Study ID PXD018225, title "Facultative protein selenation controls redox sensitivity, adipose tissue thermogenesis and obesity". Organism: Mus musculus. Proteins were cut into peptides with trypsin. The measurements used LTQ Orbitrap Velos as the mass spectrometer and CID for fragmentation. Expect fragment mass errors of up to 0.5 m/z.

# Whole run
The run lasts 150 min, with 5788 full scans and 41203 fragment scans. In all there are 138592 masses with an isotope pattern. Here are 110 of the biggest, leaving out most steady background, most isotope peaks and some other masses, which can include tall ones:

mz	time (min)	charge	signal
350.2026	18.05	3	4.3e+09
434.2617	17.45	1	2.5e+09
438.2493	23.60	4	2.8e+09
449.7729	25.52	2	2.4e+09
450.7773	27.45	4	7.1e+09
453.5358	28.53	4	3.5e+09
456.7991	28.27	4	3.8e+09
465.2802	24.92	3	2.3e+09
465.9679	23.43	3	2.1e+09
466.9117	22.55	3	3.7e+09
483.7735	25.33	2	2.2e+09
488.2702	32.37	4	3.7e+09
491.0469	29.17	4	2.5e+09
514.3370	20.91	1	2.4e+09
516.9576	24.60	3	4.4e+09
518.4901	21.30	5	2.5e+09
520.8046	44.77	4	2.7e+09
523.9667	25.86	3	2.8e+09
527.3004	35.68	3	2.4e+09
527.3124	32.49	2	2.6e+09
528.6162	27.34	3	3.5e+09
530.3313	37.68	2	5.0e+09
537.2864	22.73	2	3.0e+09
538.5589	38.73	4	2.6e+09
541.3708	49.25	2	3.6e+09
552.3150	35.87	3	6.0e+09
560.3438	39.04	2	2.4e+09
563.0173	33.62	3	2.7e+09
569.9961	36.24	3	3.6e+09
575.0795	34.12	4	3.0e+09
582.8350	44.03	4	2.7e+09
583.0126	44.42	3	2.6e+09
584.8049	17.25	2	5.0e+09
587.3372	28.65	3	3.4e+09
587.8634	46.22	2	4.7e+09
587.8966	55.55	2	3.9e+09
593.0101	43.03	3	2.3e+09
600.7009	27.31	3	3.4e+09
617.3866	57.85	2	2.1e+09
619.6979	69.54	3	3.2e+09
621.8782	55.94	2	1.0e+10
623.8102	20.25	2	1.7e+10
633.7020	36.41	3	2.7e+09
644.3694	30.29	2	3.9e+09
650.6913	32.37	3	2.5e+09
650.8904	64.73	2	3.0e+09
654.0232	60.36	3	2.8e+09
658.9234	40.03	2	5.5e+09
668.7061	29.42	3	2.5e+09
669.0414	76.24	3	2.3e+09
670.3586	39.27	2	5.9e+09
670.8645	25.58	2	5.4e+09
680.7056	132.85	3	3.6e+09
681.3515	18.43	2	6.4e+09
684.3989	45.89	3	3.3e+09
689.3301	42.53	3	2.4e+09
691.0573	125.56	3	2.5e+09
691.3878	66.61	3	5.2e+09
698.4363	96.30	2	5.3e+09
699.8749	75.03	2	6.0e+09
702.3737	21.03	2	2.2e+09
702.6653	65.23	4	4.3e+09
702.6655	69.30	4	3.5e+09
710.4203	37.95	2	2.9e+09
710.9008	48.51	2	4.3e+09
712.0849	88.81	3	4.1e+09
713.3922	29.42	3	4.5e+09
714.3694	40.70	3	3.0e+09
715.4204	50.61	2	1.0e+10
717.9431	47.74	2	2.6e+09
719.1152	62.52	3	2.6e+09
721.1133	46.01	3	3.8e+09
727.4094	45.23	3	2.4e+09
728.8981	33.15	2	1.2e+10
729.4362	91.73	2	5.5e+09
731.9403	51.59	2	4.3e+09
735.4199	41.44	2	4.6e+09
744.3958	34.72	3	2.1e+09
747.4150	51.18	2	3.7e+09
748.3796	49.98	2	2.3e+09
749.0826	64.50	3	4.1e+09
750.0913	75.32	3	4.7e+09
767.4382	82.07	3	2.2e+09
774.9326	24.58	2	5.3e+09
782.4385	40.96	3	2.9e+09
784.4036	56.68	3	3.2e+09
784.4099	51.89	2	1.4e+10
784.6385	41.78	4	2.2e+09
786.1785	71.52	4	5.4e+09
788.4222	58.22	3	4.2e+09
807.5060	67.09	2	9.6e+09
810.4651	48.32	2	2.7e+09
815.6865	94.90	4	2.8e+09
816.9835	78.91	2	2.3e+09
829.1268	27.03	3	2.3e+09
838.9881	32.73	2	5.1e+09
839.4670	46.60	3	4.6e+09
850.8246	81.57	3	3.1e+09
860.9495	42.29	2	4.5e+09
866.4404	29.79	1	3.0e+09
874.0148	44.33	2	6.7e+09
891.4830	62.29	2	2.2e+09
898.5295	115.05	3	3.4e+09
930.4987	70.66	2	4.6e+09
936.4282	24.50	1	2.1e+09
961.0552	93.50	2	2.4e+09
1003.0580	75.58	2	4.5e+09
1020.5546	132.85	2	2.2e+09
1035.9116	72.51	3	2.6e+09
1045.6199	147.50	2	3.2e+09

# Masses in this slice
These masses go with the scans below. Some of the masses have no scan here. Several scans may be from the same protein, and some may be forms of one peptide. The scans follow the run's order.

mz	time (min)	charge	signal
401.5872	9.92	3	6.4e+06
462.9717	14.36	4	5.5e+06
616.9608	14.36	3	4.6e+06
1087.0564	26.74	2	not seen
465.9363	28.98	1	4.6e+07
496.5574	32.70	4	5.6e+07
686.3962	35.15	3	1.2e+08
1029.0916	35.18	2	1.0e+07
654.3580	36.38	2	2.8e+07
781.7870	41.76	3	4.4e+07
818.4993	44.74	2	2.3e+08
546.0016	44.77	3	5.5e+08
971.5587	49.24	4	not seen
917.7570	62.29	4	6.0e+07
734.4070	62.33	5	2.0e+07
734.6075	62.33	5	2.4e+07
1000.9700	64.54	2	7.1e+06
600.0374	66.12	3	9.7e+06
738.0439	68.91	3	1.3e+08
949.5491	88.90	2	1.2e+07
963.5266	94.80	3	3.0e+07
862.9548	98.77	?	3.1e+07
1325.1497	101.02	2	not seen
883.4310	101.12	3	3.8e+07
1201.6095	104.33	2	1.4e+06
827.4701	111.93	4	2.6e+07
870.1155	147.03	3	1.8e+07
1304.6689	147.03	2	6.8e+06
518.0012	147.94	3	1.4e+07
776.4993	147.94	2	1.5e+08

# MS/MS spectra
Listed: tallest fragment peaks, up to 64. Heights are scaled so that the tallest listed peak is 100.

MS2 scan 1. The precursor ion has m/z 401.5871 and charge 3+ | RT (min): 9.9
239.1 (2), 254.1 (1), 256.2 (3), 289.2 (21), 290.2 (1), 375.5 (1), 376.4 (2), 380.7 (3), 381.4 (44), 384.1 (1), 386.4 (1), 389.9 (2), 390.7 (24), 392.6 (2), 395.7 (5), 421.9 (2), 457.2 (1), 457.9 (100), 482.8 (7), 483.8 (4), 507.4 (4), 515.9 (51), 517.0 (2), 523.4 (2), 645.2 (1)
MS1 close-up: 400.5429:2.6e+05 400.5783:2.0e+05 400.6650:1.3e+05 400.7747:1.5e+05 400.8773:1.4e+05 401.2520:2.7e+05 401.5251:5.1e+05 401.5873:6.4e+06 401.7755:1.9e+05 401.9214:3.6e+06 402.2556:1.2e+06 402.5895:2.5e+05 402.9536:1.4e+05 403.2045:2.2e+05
Peak assignments: -
What it could be: unknown

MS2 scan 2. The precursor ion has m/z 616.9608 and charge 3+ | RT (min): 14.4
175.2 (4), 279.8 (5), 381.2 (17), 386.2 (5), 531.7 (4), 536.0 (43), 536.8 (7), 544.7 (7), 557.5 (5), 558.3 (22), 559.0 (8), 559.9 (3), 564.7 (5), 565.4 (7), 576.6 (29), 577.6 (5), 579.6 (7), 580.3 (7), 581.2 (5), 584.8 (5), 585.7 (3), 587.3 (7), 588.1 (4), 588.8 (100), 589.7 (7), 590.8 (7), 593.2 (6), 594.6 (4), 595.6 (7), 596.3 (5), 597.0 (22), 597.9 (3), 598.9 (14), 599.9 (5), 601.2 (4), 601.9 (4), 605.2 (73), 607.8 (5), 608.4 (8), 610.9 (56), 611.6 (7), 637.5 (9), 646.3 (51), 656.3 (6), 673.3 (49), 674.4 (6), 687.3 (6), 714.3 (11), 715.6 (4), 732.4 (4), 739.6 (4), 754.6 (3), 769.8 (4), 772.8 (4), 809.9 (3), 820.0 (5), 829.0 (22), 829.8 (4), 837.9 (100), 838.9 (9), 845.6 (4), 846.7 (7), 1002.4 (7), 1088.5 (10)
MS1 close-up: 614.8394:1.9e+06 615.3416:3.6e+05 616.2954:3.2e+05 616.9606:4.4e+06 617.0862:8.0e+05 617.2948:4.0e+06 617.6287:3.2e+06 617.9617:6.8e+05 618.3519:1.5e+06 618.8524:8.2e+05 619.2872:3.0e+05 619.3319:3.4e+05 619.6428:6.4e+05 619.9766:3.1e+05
Peak assignments: 175.2 [y1 +R] | 605.2 [y4 +EWD] | 381.2 [y5++ +R] | 588.8 [y8++ +WND] | 646.3 [y9++ +D] | 732.4 [y11++ +GD] | 386.2 [b1 +[TMT6plex]-R] | 558.3 [b3 +GD] | 673.3 [b4 +D] | 1088.5 [b7 +WND] | 544.7 [b7++] | 687.3 [b9++ +RE] | 837.9 [b11++ +WD] | 587.3 [y4-H2O] | 637.5 [y9-H2O++] | 656.3 [b4-NH3] | 536.0 [b7-H2O++] | 829.0 [b11-H2O++] | 610.9 [p-H2O+++] | 674.4 [b4 iso1]
What it could be:
1) [TMT6plex]-RGDDWNDREWDR (confidence 0.99)
Source protein: Serrate RNA effector molecule homolog (Srrt, Q99MR6)

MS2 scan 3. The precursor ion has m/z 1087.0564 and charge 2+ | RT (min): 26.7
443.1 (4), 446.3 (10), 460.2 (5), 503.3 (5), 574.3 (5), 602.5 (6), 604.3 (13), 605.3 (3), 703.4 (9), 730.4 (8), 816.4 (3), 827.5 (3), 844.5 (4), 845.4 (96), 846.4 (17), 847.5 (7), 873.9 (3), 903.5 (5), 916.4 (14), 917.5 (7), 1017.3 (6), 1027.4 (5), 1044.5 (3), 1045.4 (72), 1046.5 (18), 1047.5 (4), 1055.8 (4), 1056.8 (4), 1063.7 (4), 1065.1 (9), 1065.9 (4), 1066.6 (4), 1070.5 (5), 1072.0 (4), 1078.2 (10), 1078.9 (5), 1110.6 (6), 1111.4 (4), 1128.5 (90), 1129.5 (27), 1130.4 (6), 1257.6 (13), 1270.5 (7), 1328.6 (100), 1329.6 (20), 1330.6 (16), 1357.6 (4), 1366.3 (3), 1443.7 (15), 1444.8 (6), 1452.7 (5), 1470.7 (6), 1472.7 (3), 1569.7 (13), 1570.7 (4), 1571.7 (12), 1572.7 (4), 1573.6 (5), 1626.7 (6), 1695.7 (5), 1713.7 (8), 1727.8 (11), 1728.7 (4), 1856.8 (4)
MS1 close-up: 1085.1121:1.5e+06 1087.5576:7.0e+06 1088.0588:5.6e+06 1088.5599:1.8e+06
Peak assignments: 460.2 [y4] | 604.3 [y6 +GS] | 703.4 [y7 +V] | 816.4 [y8 +L] | 903.5 [y9 +S] | 1128.5 [y11 +PQ] | 1257.6 [y12 +E] | 1328.6 [y13 +A] | 1443.7 [y14 +D] | 1571.7 [y15 +Q] | 1727.8 [y17 +GV] | 1856.8 [y18 +E] | 446.3 [b2 +[TMT6plex]-SE] | 503.3 [b3 +G] | 730.4 [b5 +VQ] | 845.4 [b6 +D] | 916.4 [b7 +A] | 1045.4 [b8 +E] | 1270.5 [b10 +PQ] | 1357.6 [b11 +S] | 1470.7 [b12 +L] | 1569.7 [b13 +V] | 1626.7 [b14 +G] | 1713.7 [b15 +S] | 1110.6 [y11-H2O] | 1027.4 [b8-H2O] | 1452.7 [b12-H2O] | 1695.7 [b15-H2O] | 574.3 [a4] | 1017.3 [a8] | 1078.2 [p-H2O++] | 605.3 [y6 iso1] | 846.4 [b6 iso1] | 917.5 [b7 iso1] | 1046.5 [b8 iso1] | 1129.5 [y11 iso1] | 1329.6 [y13 iso1] | 1444.8 [y14 iso1] | 1570.7 [b13 iso1] | 1572.7 [y15 iso1] | 1728.7 [y17 iso1]
What it could be:
1) [TMT6plex]-SEGVQDAEPQSLVGSPSTR (confidence 0.99)
Source protein: Rho guanine nucleotide exchange factor 12 (Arhgef12, Q8R4H2)

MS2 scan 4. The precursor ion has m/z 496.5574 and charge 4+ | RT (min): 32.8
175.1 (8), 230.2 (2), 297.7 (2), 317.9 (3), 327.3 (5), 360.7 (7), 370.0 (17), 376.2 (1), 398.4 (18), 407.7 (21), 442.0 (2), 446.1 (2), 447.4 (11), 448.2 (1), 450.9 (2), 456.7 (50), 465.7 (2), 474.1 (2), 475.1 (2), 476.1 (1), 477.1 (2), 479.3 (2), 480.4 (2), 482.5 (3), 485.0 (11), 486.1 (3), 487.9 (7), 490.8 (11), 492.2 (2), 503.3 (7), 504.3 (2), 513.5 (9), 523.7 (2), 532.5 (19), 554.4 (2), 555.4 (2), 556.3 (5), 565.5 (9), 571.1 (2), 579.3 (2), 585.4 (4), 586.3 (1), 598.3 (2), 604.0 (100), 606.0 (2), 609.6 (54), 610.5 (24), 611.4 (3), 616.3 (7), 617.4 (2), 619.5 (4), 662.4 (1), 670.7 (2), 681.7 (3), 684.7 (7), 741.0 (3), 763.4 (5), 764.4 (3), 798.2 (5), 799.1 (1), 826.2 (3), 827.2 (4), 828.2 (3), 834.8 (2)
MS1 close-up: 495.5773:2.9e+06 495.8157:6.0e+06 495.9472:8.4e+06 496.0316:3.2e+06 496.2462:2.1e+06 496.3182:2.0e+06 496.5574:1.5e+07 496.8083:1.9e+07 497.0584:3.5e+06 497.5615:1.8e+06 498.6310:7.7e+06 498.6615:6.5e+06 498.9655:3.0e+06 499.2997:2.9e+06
Peak assignments: -
What it could be: no confident match

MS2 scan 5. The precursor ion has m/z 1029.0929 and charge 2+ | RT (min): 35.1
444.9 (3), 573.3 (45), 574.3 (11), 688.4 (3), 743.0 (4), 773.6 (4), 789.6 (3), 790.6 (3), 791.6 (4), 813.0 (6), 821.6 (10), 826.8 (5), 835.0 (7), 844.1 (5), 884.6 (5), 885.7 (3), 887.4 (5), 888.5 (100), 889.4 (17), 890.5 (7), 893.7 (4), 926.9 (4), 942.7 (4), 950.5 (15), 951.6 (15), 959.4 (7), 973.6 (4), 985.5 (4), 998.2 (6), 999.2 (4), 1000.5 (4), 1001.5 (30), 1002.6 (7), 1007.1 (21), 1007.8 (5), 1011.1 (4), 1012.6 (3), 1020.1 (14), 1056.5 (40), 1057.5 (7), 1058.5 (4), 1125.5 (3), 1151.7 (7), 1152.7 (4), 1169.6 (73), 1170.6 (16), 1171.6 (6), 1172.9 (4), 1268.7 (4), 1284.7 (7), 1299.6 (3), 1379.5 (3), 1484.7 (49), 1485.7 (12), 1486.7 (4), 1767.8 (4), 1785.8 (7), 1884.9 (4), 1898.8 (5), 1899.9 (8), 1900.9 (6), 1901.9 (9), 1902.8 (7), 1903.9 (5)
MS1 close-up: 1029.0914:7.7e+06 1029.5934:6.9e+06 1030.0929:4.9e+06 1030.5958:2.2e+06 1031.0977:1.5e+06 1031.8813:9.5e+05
Peak assignments: 573.3 [y5] | 688.4 [y6 +D] | 959.4 [y9 +GLT] | 1056.5 [y10 +P] | 1169.6 [y11 +I] | 1284.7 [y12 +D] | 821.6 [y13++ +K[TMT6plex]] | 888.5 [b4] | 1001.5 [b5 +I] | 1268.7 [b8 +PGL] | 1484.7 [b10 +TD] | 1785.8 [b13 +TTV] | 1151.7 [y11-H2O] | 973.6 [a5] | 1020.1 [p-H2O++] | 574.3 [y5 iso1] | 889.4 [b4 iso1] | 1002.6 [b5 iso1] | 1057.5 [y10 iso1] | 1152.7 [y11-H2O iso1] | 1170.6 [y11 iso1] | 1485.7 [b10 iso1]
What it could be:
1) [TMT6plex]-GEK[TMT6plex]DIPGLTDTTVPR (confidence 0.99)
Source protein: Small ribosomal subunit protein eS6 (Rps6, P62754)

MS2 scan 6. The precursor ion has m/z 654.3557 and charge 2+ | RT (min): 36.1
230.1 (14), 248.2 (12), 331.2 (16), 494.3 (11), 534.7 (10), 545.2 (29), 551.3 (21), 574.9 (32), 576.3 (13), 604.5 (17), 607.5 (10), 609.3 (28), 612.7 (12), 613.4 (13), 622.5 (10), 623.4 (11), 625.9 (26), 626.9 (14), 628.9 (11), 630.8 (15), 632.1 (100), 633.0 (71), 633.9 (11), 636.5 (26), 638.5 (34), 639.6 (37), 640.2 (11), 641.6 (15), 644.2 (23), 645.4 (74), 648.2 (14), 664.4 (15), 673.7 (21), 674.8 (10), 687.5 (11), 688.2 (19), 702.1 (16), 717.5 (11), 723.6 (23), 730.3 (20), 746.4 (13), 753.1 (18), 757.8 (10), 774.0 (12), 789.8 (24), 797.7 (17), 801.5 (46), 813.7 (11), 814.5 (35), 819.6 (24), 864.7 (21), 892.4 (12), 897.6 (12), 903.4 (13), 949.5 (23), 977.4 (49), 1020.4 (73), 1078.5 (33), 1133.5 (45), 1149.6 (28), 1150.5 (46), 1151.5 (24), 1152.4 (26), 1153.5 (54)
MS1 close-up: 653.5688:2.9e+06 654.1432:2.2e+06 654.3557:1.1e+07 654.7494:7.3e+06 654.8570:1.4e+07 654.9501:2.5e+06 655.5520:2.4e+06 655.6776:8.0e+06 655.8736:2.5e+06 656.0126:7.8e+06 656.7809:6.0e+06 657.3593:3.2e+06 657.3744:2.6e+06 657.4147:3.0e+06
Peak assignments: 644.2 [y5] | 814.5 [y7 +GI] | 977.4 [y8 +Y] | 331.2 [b1 +[TMT6plex]-T] | 494.3 [b2 +Y] | 551.3 [b3 +G] | 664.4 [b4 +I] | 892.4 [b5 +C[Nethylmaleimide]] | 949.5 [b6 +G] | 1020.4 [b7 +A] | 1133.5 [b8 +I] | 645.4 [p-H2O++]
What it could be:
1) [TMT6plex]-TYGIC[Nethylmaleimide]GAIR (confidence 0.99)
Source protein: Small ribosomal subunit protein eS21 (Rps21, Q9CQR2)

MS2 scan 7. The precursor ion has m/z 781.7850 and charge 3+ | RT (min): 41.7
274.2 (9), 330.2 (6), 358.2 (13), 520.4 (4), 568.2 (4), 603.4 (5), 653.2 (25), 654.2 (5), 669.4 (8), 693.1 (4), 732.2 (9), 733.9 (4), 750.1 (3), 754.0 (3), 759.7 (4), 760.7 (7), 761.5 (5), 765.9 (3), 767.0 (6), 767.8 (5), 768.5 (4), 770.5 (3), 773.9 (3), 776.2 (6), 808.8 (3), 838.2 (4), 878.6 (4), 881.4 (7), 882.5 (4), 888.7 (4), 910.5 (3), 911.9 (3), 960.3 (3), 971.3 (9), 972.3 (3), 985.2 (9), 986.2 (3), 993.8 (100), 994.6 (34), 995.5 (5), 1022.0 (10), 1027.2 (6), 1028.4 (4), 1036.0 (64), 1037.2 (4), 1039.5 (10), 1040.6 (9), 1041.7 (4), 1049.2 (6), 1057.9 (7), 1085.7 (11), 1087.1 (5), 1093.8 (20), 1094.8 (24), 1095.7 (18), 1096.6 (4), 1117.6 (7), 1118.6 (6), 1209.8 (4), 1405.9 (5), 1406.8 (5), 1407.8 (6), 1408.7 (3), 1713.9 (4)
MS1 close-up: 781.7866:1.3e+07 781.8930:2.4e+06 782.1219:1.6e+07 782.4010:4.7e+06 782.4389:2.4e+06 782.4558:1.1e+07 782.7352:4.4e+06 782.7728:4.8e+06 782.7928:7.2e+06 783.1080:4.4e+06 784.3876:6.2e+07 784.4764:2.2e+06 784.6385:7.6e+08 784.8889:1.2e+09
Peak assignments: 274.2 [y2 +VR] | 881.4 [y8] | 603.4 [y11++ +APR] | 653.2 [y12++ +V] | 838.2 [y15++ +IQE] | 888.7 [y16++ +T] | 993.8 [y18++ +PL] | 358.2 [b1 +[TMT6plex]-Q] | 669.4 [b4 +PLT] | 910.5 [b6 +IQ] | 1039.5 [b7 +E] | 1209.8 [b9 +VA] | 732.2 [b11++ +PR] | 971.3 [b16++] | 1036.0 [b17++ +E] | 1117.6 [y10-NH3] | 985.2 [y18-NH3++] | 330.2 [a1]
What it could be:
1) [TMT6plex]-QPLTIQEVAPRPVGPQEVR (confidence 0.99)
Source protein: Quinone oxidoreductase-like protein 2 (Cryzl2, Q3UNZ8)

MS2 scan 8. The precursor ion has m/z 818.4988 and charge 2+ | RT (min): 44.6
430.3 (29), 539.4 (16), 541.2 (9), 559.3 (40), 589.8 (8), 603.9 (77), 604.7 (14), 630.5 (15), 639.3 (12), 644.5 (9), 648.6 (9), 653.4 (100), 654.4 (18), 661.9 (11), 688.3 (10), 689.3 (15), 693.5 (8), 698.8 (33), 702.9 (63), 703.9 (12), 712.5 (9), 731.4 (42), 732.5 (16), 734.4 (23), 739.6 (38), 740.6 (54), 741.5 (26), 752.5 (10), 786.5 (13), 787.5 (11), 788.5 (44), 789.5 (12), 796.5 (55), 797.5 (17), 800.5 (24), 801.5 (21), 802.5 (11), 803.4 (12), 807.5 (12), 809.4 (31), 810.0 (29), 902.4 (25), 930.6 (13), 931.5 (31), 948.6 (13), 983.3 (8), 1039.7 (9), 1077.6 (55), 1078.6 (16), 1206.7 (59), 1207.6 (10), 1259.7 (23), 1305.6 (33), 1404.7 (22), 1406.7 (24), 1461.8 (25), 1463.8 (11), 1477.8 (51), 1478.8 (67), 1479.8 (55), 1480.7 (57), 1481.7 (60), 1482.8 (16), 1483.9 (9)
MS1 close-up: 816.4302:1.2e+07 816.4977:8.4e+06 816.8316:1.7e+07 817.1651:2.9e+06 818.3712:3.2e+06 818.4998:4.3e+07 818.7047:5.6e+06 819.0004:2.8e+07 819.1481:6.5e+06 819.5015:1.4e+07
Peak assignments: 430.3 [y4] | 559.3 [y5 +E] | 688.3 [y6 +E] | 902.4 [y8 +TI] | 1259.7 [y9 +K[TMT6plex]] | 630.5 [y9++] | 734.4 [b2 +[TMT6plex]-FK[TMT6plex]] | 948.6 [b4 +TI] | 1077.6 [b5 +E] | 539.4 [b5++] | 1206.7 [b6 +E] | 603.9 [b6++] | 1305.6 [b7 +V] | 653.4 [b7++] | 1404.7 [b8 +V] | 702.9 [b8++] | 1461.8 [b9 +G] | 731.4 [b9++] | 930.6 [b4-H2O] | 931.5 [b4-NH3] | 807.5 [a3] | 809.4 [p-H2O++] | 1078.6 [b5 iso1] | 1207.6 [b6 iso1]
What it could be:
1) [TMT6plex]-FK[TMT6plex]TIEEVVGR (confidence 0.99)
Source protein: Aldehyde dehydrogenase, mitochondrial (Aldh2, P47738)

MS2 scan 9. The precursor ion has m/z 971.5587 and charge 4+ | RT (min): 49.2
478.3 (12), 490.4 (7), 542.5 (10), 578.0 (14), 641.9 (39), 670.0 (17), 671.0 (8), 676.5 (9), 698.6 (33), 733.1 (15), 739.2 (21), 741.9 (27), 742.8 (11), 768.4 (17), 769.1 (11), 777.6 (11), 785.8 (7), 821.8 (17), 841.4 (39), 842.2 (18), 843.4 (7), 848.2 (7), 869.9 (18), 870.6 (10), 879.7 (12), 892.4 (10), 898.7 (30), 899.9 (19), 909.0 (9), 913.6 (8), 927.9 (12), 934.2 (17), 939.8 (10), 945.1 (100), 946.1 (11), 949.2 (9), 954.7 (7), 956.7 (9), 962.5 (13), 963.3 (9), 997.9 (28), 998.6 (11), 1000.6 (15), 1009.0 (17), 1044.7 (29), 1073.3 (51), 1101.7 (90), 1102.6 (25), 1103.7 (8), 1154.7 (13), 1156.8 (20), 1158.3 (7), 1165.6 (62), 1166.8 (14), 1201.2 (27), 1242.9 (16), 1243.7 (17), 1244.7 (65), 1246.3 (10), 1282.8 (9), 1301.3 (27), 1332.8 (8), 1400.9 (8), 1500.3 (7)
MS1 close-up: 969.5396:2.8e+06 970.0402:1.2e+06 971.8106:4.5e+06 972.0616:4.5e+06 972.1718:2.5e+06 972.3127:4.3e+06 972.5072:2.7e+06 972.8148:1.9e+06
Peak assignments: 739.2 [y14++] | 945.1 [y18++] | 1009.0 [y19++ +Q] | 1044.7 [y20++ +A] | 1073.3 [y21++ +G] | 1101.7 [y22++ +G] | 1165.6 [y23++ +Q] | 1201.2 [y24++ +A] | 1244.7 [y25++ +S] | 1301.3 [y26++ +L] | 1400.9 [y28++ +AQ] | 1500.3 [y30++ +AQ] | 478.3 [b5++] | 542.5 [b6++ +Q] | 1154.7 [b7 +A] | 578.0 [b7++] | 1282.8 [b8 +Q] | 641.9 [b8++] | 698.6 [b9++ +L] | 841.4 [b12++ +SAQ] | 869.9 [b13++ +G] | 898.7 [b14++ +G] | 785.8 [a3] | 777.6 [b11++ or y23+++] | 934.2 [b15++ or y28+++]
What it could be:
1) [TMT6plex]-K[TMT6plex]ILAAQAQLSAQGGAQPSVEAPAPPRPTATQLTR (confidence 0.90)
Source protein: Mitochondrial glutamate carrier 1 (Slc25a22, Q9D6M3)

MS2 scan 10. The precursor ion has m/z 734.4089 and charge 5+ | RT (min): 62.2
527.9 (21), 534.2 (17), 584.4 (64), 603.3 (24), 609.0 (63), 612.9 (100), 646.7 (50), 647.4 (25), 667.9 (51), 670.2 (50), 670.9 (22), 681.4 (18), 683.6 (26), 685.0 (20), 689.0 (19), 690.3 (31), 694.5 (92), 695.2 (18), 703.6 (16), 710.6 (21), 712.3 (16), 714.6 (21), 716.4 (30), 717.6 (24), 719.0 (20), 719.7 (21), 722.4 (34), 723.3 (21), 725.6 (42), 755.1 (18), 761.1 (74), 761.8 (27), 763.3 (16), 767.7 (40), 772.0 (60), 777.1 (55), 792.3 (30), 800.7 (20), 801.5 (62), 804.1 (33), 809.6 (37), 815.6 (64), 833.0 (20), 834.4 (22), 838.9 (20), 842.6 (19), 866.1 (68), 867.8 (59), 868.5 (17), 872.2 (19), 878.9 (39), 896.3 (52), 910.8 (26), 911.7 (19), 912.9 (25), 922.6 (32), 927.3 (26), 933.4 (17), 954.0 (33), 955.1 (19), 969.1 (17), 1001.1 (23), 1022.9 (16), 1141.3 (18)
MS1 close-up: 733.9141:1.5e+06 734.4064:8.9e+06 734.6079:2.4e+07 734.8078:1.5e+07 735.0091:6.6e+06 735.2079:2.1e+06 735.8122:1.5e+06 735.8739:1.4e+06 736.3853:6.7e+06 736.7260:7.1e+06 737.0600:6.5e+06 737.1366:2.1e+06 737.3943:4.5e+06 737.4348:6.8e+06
Peak assignments: 866.1 [y13++] | 922.6 [y14++ +I] | 954.0 [y21+++] | 584.4 [b4] | 681.4 [b5 +P] | 809.6 [b6 +Q] | 1141.3 [b17++]
What it could be:
1) [TMT6plex]-VLAAPQEESNAQK[TMT6plex]IEDVYGLNGQIEHK[TMT6plex] (confidence 0.99)
Source protein: Lipid droplet-associated hydrolase (Ldah, A0AAR0Q0P9)

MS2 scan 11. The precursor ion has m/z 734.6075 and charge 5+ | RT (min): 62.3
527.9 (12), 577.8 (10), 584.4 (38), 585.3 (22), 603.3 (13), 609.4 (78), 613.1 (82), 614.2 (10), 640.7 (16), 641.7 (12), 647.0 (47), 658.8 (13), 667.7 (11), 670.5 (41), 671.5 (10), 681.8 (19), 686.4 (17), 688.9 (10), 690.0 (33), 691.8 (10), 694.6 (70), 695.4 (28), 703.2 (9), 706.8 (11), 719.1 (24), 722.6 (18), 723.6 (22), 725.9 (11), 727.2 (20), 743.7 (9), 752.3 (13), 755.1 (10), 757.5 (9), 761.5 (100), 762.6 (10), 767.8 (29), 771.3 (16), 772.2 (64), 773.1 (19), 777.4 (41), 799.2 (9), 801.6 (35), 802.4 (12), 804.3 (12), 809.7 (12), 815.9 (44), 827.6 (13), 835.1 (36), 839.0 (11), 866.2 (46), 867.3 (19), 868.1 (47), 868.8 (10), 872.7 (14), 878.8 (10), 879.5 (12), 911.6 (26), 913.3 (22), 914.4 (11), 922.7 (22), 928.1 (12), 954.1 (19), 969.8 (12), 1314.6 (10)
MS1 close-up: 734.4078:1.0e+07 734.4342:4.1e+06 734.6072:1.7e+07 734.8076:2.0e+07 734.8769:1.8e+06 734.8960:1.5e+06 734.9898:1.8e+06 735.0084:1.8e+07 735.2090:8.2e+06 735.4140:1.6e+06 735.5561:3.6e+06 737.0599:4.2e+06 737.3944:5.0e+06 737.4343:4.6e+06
Peak assignments: 527.9 [y7++] | 613.1 [y9++ +GL] | 694.6 [y10++ +Y] | 801.6 [y12++ +DV] | 866.2 [y13++ +E] | 922.7 [y14++ +I] | 777.4 [y16+++ +QK[TMT6plex]] | 868.1 [y19+++ +SNA] | 954.1 [y21+++ +EE] | 584.4 [b4] | 809.7 [b6 +PQ] | 969.8 [b14++]
What it could be:
1) [TMT6plex]-VLAAPQEESNAQK[TMT6plex]IEDVYGLNGQIEHK[TMT6plex] isolated at M+1 (confidence 0.98)
Source protein: Lipid droplet-associated hydrolase (Ldah, A0AAR0Q0P9)

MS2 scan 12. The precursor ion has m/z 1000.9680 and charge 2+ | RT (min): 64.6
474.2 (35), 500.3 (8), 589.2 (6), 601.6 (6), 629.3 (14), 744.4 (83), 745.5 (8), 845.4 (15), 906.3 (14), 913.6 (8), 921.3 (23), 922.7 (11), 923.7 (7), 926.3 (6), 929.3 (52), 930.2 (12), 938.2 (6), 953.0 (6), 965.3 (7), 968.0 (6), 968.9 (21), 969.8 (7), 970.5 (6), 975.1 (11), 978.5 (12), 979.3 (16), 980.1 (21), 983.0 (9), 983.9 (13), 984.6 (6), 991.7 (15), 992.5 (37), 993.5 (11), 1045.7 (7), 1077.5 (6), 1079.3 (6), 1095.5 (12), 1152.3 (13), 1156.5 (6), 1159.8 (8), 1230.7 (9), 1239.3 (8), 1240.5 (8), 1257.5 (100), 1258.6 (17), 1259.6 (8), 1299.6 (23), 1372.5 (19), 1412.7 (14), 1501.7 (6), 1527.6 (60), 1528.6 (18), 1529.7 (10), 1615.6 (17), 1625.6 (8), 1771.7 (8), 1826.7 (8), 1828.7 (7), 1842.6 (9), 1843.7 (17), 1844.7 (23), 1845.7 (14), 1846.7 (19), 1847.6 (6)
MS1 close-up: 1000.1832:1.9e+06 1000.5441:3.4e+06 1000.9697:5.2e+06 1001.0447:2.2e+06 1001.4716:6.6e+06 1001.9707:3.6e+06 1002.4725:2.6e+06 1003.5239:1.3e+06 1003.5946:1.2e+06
Peak assignments: 474.2 [y3 +C[Nethylmaleimide]AR] | 589.2 [y4 +D] | 906.3 [y7 +GFL] | 1156.5 [y9 +YS] | 1257.5 [y10 +T] | 1372.5 [y11 +D] | 1501.7 [y12 +E] | 1615.6 [y13 +N] | 500.3 [b3 +[TMT6plex]-GVN] | 629.3 [b4 +E] | 744.4 [b5 +D] | 845.4 [b6 +T] | 1095.5 [b8 +YS] | 1299.6 [b10 +GF] | 1412.7 [b11 +L] | 1527.6 [b12 +D] | 1826.7 [b14 +C[Nethylmaleimide]A] | 1077.5 [b8-H2O] | 745.5 [b5 iso1] | 1258.6 [y10 iso1] | 1528.6 [b12 iso1]
What it could be:
1) [TMT6plex]-GVNEDTYSGFLDC[Nethylmaleimide]AR (confidence 0.99)
Source protein: Mitochondrial glutamate carrier 1 (Slc25a22, Q9D6M3)

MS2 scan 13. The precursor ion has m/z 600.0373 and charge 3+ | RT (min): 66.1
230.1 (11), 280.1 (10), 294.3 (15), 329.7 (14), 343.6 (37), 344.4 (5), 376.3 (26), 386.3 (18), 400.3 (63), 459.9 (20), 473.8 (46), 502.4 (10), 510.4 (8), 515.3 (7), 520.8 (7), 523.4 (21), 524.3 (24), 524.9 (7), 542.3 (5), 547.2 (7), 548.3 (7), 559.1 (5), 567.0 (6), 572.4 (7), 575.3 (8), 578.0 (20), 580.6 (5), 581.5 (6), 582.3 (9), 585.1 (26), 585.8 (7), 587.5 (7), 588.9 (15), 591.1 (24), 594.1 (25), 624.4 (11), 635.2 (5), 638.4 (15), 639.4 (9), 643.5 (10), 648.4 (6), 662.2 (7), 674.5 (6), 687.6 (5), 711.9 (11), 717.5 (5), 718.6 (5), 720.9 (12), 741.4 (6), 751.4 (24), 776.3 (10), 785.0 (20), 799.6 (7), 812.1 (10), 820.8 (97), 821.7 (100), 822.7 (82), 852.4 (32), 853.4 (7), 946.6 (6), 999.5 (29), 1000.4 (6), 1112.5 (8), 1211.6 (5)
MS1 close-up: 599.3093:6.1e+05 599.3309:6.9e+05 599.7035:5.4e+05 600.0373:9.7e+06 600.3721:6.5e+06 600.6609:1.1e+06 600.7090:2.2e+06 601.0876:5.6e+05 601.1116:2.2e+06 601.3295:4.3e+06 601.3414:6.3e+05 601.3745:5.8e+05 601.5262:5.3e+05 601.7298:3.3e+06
Peak assignments: 376.3 [y1 +K[TMT6plex]] | 523.4 [y2 +F] | 751.4 [y3 +C[Nethylmaleimide]] | 852.4 [y4 +T] | 999.5 [y5 +F] | 1112.5 [y6 +L] | 1211.6 [y7 +V] | 587.5 [b1 +[TMT6plex]-K[TMT6plex]] | 294.3 [b1++] | 343.6 [b2++ +V] | 799.6 [b3 +L] | 400.3 [b3++] | 946.6 [b4 +F] | 473.8 [b4++] | 524.3 [b5++ +T] | 638.4 [b6++ +C[Nethylmaleimide]] | 711.9 [b7++ +F] | 515.3 [b5-H2O++] | 594.1 [p-H2O+++] | 853.4 [y4 iso1] | 1000.4 [y5 iso1]
What it could be:
1) [TMT6plex]-K[TMT6plex]VLFTC[Nethylmaleimide]FK[TMT6plex] (confidence 0.99)
Source protein: DNA topoisomerase 2-beta (Top2b, Q64511) (or a close relative)

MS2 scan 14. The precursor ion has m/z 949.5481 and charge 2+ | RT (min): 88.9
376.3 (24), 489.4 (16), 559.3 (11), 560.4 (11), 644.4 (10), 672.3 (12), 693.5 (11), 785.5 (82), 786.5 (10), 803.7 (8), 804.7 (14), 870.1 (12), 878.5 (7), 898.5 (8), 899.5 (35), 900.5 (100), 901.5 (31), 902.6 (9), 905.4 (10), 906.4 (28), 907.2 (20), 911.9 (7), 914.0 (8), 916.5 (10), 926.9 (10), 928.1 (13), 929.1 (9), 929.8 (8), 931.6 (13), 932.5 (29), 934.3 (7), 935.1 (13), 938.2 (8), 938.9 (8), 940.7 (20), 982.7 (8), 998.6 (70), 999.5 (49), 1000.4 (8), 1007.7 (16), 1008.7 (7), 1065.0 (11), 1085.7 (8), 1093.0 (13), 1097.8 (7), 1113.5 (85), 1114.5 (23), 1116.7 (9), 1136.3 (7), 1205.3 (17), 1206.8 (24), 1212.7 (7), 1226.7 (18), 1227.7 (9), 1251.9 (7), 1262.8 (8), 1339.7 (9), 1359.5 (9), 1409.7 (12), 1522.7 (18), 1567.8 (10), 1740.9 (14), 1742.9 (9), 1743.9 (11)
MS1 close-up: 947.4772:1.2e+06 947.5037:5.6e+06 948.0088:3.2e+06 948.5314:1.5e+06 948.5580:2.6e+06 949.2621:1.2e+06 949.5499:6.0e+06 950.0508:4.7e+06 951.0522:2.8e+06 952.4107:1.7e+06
Peak assignments: 376.3 [y1 +K[TMT6plex]] | 489.4 [y2 +L] | 560.4 [y3 +A] | 785.5 [y5 +PQ] | 899.5 [y6 +N] | 998.6 [y7 +V] | 1226.7 [y9 +LD] | 1339.7 [y10 +I] | 1567.8 [y11 +C[Nethylmaleimide]] | 559.3 [b2 +[TMT6plex]-TC[Nethylmaleimide]] | 672.3 [b3 +I] | 900.5 [b5 +LD] | 1409.7 [b10] | 1522.7 [b11 +L] | 644.4 [a3] | 1113.5 [y8 or b7] | 940.7 [p-H2O++] | 786.5 [y5 iso1] | 901.5 [b5 iso1] | 1227.7 [y9 iso1]
What it could be:
1) [TMT6plex]-TC[Nethylmaleimide]ILDVNPQALK[TMT6plex] (confidence 0.99)
Source protein: Protein PALS2 (Pals2, Q9JLB0)

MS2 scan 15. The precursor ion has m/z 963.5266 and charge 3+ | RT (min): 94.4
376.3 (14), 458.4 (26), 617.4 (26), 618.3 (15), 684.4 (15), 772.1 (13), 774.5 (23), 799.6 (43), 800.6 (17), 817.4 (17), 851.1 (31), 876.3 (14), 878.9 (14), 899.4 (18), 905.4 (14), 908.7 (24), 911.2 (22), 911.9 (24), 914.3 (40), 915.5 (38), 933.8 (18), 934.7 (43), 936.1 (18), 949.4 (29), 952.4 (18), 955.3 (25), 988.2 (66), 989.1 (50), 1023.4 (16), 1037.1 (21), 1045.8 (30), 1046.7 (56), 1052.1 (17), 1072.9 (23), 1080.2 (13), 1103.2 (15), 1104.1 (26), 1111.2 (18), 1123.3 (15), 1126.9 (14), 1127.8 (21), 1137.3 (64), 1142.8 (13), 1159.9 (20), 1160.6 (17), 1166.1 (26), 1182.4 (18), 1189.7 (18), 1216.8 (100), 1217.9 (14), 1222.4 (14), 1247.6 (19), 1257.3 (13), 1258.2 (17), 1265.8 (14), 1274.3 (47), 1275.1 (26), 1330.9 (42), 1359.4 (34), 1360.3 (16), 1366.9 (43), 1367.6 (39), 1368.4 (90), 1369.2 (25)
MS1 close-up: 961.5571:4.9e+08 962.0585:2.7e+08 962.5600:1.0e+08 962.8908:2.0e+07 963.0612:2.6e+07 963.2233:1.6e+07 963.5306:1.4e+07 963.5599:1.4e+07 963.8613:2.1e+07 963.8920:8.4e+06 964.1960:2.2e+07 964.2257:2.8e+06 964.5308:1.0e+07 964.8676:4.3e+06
Peak assignments: 376.3 [y1 +K[TMT6plex]] | 617.4 [y4 +GLA] | 817.4 [y6 +AE] | 1189.7 [y9 +NEE] | 988.2 [y13++] | 1045.8 [y14++ +D] | 1103.2 [y15++ +D] | 1159.9 [y16++ +L] | 458.4 [b2 +[TMT6plex]-ID] | 684.4 [b4 +LL] | 799.6 [b5 +D] | 914.3 [b6 +D] | 1257.3 [b18++] | 1127.8 [b15-H2O++] | 800.6 [b5 iso1]
What it could be:
1) [TMT6plex]-IDLLDDSC[Nethylmaleimide]IK[TMT6plex]NEEAEGLAK[TMT6plex] (confidence 0.99)
Source protein: Ras-related protein Rab-23 (Rab23, P35288)

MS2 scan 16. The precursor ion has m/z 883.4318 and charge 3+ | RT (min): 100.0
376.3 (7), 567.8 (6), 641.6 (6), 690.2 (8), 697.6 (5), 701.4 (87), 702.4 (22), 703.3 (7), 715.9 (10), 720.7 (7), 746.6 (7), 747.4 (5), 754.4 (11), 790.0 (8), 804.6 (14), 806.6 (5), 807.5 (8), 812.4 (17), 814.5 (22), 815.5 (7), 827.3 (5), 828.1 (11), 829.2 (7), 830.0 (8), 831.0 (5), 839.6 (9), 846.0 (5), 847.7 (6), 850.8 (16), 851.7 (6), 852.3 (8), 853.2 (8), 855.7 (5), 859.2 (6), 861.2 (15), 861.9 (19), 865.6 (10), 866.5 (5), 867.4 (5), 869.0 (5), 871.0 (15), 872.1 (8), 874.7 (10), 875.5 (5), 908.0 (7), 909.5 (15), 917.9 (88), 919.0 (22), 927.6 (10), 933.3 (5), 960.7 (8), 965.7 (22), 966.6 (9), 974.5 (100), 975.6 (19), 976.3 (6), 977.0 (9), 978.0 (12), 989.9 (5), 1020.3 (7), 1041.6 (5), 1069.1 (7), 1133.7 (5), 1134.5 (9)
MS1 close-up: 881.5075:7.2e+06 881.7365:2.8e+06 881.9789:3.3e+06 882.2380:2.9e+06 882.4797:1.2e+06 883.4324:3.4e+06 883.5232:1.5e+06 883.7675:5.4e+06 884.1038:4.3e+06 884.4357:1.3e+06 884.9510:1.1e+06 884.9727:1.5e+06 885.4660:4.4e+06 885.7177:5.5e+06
Peak assignments: 376.3 [y1 +K[TMT6plex]] | 701.4 [y3 +PC[Nethylmaleimide]] | 814.5 [y4 +I] | 927.6 [y5 +L] | 1041.6 [y6 +N] | 1020.3 [b5] | 1134.5 [b6 +N] | 567.8 [b6++] | 804.6 [b10++] | 861.2 [b11++ +N] | 917.9 [b12++ +L] | 974.5 [b13++ +I] | 965.7 [b13-H2O++] | 702.4 [y3 iso1] | 815.5 [y4 iso1]
What it could be:
1) [TMT6plex]-C[Nethylmaleimide]HFDYNPFNDNLIPC[Nethylmaleimide]K[TMT6plex] (confidence 0.99)
Source protein: Protein PALS2 (Pals2, Q9JLB0)

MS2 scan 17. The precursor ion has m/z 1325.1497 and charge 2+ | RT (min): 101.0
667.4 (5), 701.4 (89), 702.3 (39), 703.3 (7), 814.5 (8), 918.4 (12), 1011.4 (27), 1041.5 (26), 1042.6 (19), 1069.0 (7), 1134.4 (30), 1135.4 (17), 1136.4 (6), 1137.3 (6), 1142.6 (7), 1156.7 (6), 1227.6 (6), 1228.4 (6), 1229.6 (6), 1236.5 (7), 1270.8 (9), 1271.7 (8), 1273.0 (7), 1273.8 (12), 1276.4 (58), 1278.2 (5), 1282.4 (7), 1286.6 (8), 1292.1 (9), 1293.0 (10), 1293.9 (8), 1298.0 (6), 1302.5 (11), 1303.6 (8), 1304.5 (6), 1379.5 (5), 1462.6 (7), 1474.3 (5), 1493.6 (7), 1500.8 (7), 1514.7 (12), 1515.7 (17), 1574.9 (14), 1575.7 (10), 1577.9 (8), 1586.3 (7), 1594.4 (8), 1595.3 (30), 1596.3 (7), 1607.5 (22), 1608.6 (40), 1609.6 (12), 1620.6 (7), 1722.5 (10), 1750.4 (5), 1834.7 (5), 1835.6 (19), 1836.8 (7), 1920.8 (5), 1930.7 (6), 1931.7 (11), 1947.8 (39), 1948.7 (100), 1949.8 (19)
Peak assignments: 701.4 [y3 +PC[Nethylmaleimide]K[TMT6plex]] | 814.5 [y4 +I] | 1041.5 [y6 +NL] | 1156.7 [y7 +D] | 1270.8 [y8 +N] | 1514.7 [y10 +PF] | 1134.4 [b6] | 1607.5 [b10] | 1834.7 [b12 +NL] | 1947.8 [b13 +I] | 702.3 [y3 iso1] | 1042.6 [y6 iso1] | 1135.4 [b6 iso1] | 1271.7 [y8 iso1]
What it could be:
1) [TMT6plex]-C[Nethylmaleimide]HFDYNPFNDNLIPC[Nethylmaleimide]K[TMT6plex] isolated at M+1 (confidence 0.65)
2) [TMT6plex]-C[Nethylmaleimide]HFDYN[Deamidated]PFNDNLIPC[Nethylmaleimide]K[TMT6plex] (confidence 0.05)
Source protein: Protein PALS2 (Pals2, Q9JLB0), if the peptide is right

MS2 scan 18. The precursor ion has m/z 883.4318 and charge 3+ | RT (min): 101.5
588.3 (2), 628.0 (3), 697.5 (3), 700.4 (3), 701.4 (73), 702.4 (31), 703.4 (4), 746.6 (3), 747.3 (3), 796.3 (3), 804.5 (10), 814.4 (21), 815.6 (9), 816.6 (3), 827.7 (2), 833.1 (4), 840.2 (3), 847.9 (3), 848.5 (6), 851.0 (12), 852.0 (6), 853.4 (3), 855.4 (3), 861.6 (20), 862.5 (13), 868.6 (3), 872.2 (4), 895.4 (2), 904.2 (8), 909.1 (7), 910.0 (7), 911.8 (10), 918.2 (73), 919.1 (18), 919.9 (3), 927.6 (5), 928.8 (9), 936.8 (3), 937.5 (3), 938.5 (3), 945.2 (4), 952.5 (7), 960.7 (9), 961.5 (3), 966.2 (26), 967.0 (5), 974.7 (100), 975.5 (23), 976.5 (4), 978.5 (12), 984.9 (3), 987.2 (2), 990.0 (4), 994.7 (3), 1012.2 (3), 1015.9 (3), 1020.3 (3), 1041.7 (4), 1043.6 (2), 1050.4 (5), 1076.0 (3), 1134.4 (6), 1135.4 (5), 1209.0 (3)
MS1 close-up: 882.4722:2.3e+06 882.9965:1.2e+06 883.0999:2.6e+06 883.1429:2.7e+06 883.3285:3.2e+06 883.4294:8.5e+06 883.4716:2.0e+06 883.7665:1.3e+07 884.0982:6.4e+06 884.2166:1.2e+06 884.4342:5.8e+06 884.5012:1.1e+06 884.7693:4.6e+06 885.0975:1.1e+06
The same precursor as scan 16, but 2 min later. The peaks in common include scan 16's b10++, b11++, b12++, b13++, y3, y4, y5 and y6.
Peak assignments: 701.4 [y3 +PC[Nethylmaleimide]K[TMT6plex]] | 814.4 [y4 +I] | 927.6 [y5 +L] | 1041.7 [y6 +N] | 1020.3 [b5] | 1134.4 [b6 +N] | 804.5 [b10++] | 861.6 [b11++ +N] | 918.2 [b12++ +L] | 974.7 [b13++ +I] | 702.4 [y3 iso1] | 815.6 [y4 iso1] | 1135.4 [b6 iso1]
What it could be:
1) [TMT6plex]-C[Nethylmaleimide]HFDYNPFNDNLIPC[Nethylmaleimide]K[TMT6plex] (confidence 0.90)
Source protein: Protein PALS2 (Pals2, Q9JLB0)

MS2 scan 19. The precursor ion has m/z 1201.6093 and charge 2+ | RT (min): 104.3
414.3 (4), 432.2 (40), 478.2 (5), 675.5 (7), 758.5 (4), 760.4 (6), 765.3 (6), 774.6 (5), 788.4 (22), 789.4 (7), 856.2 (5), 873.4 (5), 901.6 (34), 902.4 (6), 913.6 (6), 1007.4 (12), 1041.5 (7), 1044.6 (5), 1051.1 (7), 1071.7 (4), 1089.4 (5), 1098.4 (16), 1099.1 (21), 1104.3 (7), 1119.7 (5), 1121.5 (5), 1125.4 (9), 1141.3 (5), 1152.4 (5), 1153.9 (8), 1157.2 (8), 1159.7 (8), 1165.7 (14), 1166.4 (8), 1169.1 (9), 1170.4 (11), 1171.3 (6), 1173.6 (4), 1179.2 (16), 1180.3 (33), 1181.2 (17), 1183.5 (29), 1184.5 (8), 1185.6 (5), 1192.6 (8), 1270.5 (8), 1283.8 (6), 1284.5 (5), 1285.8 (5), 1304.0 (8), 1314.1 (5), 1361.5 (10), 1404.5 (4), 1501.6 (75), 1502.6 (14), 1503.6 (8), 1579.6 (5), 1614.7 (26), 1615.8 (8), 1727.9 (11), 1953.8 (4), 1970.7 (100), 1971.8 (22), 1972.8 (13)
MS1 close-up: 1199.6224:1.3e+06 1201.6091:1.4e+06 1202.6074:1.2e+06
Peak assignments: 913.6 [y8] | 1041.5 [y9 +Q] | 1404.5 [y12 +TVY] | 1501.6 [y13 +P] | 1614.7 [y14 +L] | 1727.9 [y15 +I] | 1970.7 [y17 +GW] | 432.2 [b2 +[TMT6plex]-SN[Deamidated]] | 675.5 [b4 +GW] | 788.4 [b5 +I] | 901.6 [b6 +L] | 1361.5 [b10] | 414.3 [b2-H2O] | 760.4 [a5] | 873.4 [a6] | 1071.7 [a8] | 1192.6 [p-H2O++] | 789.4 [b5 iso1] | 902.4 [b6 iso1] | 1502.6 [y13 iso1] | 1615.8 [y14 iso1] | 1971.8 [y17 iso1]
What it could be:
1) [TMT6plex]-SN[Deamidated]GWILPTVYQGMYNATTR (confidence 0.95)
Source protein: Aflatoxin B1 aldehyde reductase member 2 (Akr7a2, Q8CG76)

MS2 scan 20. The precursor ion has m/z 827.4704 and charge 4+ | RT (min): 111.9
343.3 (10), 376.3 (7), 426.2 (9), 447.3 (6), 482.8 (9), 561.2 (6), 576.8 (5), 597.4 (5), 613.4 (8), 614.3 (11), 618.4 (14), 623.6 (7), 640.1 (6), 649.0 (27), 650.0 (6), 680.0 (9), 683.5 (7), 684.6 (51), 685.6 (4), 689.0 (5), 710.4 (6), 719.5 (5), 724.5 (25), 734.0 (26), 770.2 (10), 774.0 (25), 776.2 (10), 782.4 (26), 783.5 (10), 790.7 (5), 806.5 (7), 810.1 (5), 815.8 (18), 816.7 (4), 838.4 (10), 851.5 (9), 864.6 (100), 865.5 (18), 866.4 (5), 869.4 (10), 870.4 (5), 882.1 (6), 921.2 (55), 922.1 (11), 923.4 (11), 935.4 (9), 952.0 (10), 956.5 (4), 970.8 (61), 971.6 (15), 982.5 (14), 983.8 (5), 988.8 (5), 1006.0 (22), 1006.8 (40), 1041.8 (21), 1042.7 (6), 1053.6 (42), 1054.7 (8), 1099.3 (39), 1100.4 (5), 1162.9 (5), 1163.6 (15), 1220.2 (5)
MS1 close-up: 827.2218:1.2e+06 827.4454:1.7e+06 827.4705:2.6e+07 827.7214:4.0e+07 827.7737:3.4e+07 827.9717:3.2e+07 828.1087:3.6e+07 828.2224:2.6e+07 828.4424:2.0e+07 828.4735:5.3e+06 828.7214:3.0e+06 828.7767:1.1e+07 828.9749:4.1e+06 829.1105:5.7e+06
Peak assignments: 343.3 [b1 +[TMT6plex]-I] | 683.5 [b4 +PEN] | 782.4 [b5 +V] | 869.4 [b6 +S] | 982.5 [b7 +L] | 649.0 [b10++ +QDA] | 684.6 [b11++ +A] | 734.0 [b12++ +V] | 851.5 [b6-H2O] | 783.5 [b5 iso1] | 870.4 [b6 iso1]
What it could be:
1) [TMT6plex]-IPENVSLQDAAVLPVSYGTAILAVDHRAR isolated at M+2 (confidence 0.80)
Source protein: Quinone oxidoreductase-like protein 2 (Cryzl2, Q3UNZ8), if the peptide is right

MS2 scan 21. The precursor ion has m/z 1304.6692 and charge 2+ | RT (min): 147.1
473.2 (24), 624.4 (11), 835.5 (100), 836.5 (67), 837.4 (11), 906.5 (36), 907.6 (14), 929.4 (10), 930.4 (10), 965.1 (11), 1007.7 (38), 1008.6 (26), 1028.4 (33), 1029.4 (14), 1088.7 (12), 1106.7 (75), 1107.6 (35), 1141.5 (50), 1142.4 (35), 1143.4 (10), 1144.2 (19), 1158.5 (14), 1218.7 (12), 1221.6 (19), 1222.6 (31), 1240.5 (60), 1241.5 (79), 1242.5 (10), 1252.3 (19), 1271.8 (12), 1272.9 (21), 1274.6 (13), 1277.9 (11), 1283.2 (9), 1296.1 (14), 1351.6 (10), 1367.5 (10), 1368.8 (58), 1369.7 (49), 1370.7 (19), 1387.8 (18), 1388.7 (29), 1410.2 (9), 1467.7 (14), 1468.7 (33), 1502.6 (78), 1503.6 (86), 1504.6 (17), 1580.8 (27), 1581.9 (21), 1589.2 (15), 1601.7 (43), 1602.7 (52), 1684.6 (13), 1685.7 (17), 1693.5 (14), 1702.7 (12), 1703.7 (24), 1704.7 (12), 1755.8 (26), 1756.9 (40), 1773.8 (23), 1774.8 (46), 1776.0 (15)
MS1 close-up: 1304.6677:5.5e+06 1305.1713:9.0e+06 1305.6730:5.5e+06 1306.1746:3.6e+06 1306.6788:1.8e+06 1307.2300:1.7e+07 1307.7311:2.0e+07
Peak assignments: 624.4 [y3 +TFK[TMT6plex]] | 835.5 [y5 +PN] | 906.5 [y6 +A] | 1007.7 [y7 +T] | 1106.7 [y8 +V] | 1221.6 [y9 +D] | 1368.8 [y10 +F] | 1467.7 [y11 +V] | 1580.8 [y12 +L] | 473.2 [b3 +[TMT6plex]-GAD] | 929.4 [b5 +C[Nethylmaleimide]C[Nethylmaleimide]] | 1028.4 [b6 +V] | 1141.5 [b7 +L] | 1240.5 [b8 +V] | 1502.6 [b10 +FD] | 1601.7 [b11 +V] | 1702.7 [b12 +T] | 1773.8 [b13 +A] | 1088.7 [y8-H2O] | 1222.6 [b8-H2O] | 1755.8 [b13-H2O] | 836.5 [y5 iso1] | 907.6 [y6 iso1] | 1008.6 [y7 iso1] | 1029.4 [b6 iso1] | 1107.6 [y8 iso1] | 1142.4 [b7 iso1] | 1369.7 [y10 iso1] | 1503.6 [b10 iso1] | 1581.9 [y12 iso1] | 1602.7 [b11 iso1]
What it could be:
1) [TMT6plex]-GADC[Nethylmaleimide]C[Nethylmaleimide]VLVFDVTAPNTFK[TMT6plex] (confidence 0.99)
Source protein: Ras-related protein Rab-7a (Rab7a, P51150)

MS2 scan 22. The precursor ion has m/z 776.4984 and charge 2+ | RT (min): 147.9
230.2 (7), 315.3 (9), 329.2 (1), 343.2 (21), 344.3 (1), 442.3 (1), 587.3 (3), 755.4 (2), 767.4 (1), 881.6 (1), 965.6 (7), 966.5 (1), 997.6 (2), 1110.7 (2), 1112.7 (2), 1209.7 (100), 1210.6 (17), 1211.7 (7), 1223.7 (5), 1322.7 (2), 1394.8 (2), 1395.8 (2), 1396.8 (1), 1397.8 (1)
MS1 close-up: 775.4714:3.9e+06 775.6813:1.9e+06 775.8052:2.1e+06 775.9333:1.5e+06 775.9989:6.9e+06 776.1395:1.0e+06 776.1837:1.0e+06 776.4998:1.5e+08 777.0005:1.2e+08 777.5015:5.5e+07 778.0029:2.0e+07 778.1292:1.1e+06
Peak assignments: 329.2 [y3 +PGR] | 442.3 [y4 +L] | 755.4 [y7 +SLI] | 965.6 [y9 +PL] | 1209.7 [y11 +PF] | 343.2 [b1 +[TMT6plex]-I] | 587.3 [b3 +PF] | 997.6 [b7] | 1110.7 [b8 +I] | 1223.7 [b9 +L] | 315.3 [a1] | 966.5 [y9 iso1] | 1210.6 [y11 iso1]
What it could be:
1) [TMT6plex]-IPFPLSLILPGR (confidence 0.99)
Source protein: Metaxin (Mtx3, D3YTP3)

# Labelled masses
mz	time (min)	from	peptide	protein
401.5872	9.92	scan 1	unknown	-
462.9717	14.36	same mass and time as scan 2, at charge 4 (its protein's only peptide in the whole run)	[TMT6plex]-RGDDWNDREWDR	Srrt (rests on one peptide)
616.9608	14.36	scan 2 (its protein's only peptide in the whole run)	[TMT6plex]-RGDDWNDREWDR	Srrt (rests on one peptide)
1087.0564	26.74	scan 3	[TMT6plex]-SEGVQDAEPQSLVGSPSTR	Arhgef12
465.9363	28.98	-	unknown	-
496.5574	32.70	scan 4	unknown	-
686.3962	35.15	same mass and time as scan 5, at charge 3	[TMT6plex]-GEK[TMT6plex]DIPGLTDTTVPR	Rps6
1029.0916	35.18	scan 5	[TMT6plex]-GEK[TMT6plex]DIPGLTDTTVPR	Rps6
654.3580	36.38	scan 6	[TMT6plex]-TYGIC[Nethylmaleimide]GAIR	Rps21
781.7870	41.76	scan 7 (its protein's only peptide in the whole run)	[TMT6plex]-QPLTIQEVAPRPVGPQEVR	Cryzl2 (rests on one peptide)
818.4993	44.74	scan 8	[TMT6plex]-FK[TMT6plex]TIEEVVGR	Aldh2
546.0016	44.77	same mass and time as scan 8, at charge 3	[TMT6plex]-FK[TMT6plex]TIEEVVGR	Aldh2
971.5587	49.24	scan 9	[TMT6plex]-K[TMT6plex]ILAAQAQLSAQGGAQPSVEAPAPPRPTATQLTR	Slc25a22
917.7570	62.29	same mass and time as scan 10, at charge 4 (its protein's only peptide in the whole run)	[TMT6plex]-VLAAPQEESNAQK[TMT6plex]IEDVYGLNGQIEHK[TMT6plex]	Ldah (rests on one peptide)
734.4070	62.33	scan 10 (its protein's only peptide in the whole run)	[TMT6plex]-VLAAPQEESNAQK[TMT6plex]IEDVYGLNGQIEHK[TMT6plex]	Ldah (rests on one peptide)
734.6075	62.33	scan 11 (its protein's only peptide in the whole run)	[TMT6plex]-VLAAPQEESNAQK[TMT6plex]IEDVYGLNGQIEHK[TMT6plex] isolated at M+1	Ldah (rests on one peptide)
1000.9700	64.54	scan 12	[TMT6plex]-GVNEDTYSGFLDC[Nethylmaleimide]AR	Slc25a22
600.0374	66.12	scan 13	[TMT6plex]-K[TMT6plex]VLFTC[Nethylmaleimide]FK[TMT6plex]	Top2b (or a close relative)
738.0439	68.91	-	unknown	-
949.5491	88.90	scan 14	[TMT6plex]-TC[Nethylmaleimide]ILDVNPQALK[TMT6plex]	Pals2
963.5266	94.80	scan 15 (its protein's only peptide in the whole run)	[TMT6plex]-IDLLDDSC[Nethylmaleimide]IK[TMT6plex]NEEAEGLAK[TMT6plex]	Rab23 (rests on one peptide)
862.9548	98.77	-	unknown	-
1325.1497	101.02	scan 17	[TMT6plex]-C[Nethylmaleimide]HFDYNPFNDNLIPC[Nethylmaleimide]K[TMT6plex] isolated at M+1 (uncertain)	Pals2, if the peptide is right
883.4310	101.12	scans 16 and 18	[TMT6plex]-C[Nethylmaleimide]HFDYNPFNDNLIPC[Nethylmaleimide]K[TMT6plex]	Pals2
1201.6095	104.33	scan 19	[TMT6plex]-SN[Deamidated]GWILPTVYQGMYNATTR	Akr7a2
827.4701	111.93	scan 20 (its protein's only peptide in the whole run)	[TMT6plex]-IPENVSLQDAAVLPVSYGTAILAVDHRAR isolated at M+2 (uncertain)	Cryzl2, if the peptide is right (rests on one peptide)
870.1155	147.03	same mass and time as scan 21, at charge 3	[TMT6plex]-GADC[Nethylmaleimide]C[Nethylmaleimide]VLVFDVTAPNTFK[TMT6plex]	Rab7a
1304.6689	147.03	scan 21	[TMT6plex]-GADC[Nethylmaleimide]C[Nethylmaleimide]VLVFDVTAPNTFK[TMT6plex]	Rab7a
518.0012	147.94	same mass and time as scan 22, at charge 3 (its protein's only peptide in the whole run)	[TMT6plex]-IPFPLSLILPGR	Mtx3 (rests on one peptide)
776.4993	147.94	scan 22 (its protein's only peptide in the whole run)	[TMT6plex]-IPFPLSLILPGR	Mtx3 (rests on one peptide)

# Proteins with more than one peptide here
- Scans 9 and 12: 2 peptides of Mitochondrial glutamate carrier 1 (Slc25a22, Q9D6M3). These scans cover residues 142-175 and 259-273 of its 323 residues.
- Scans 14, 16 and 18: 2 peptides of Protein PALS2 (Pals2, Q9JLB0). These scans cover residues 235-250 and 444-455 of its 553 residues. Scan 17 may belong here too.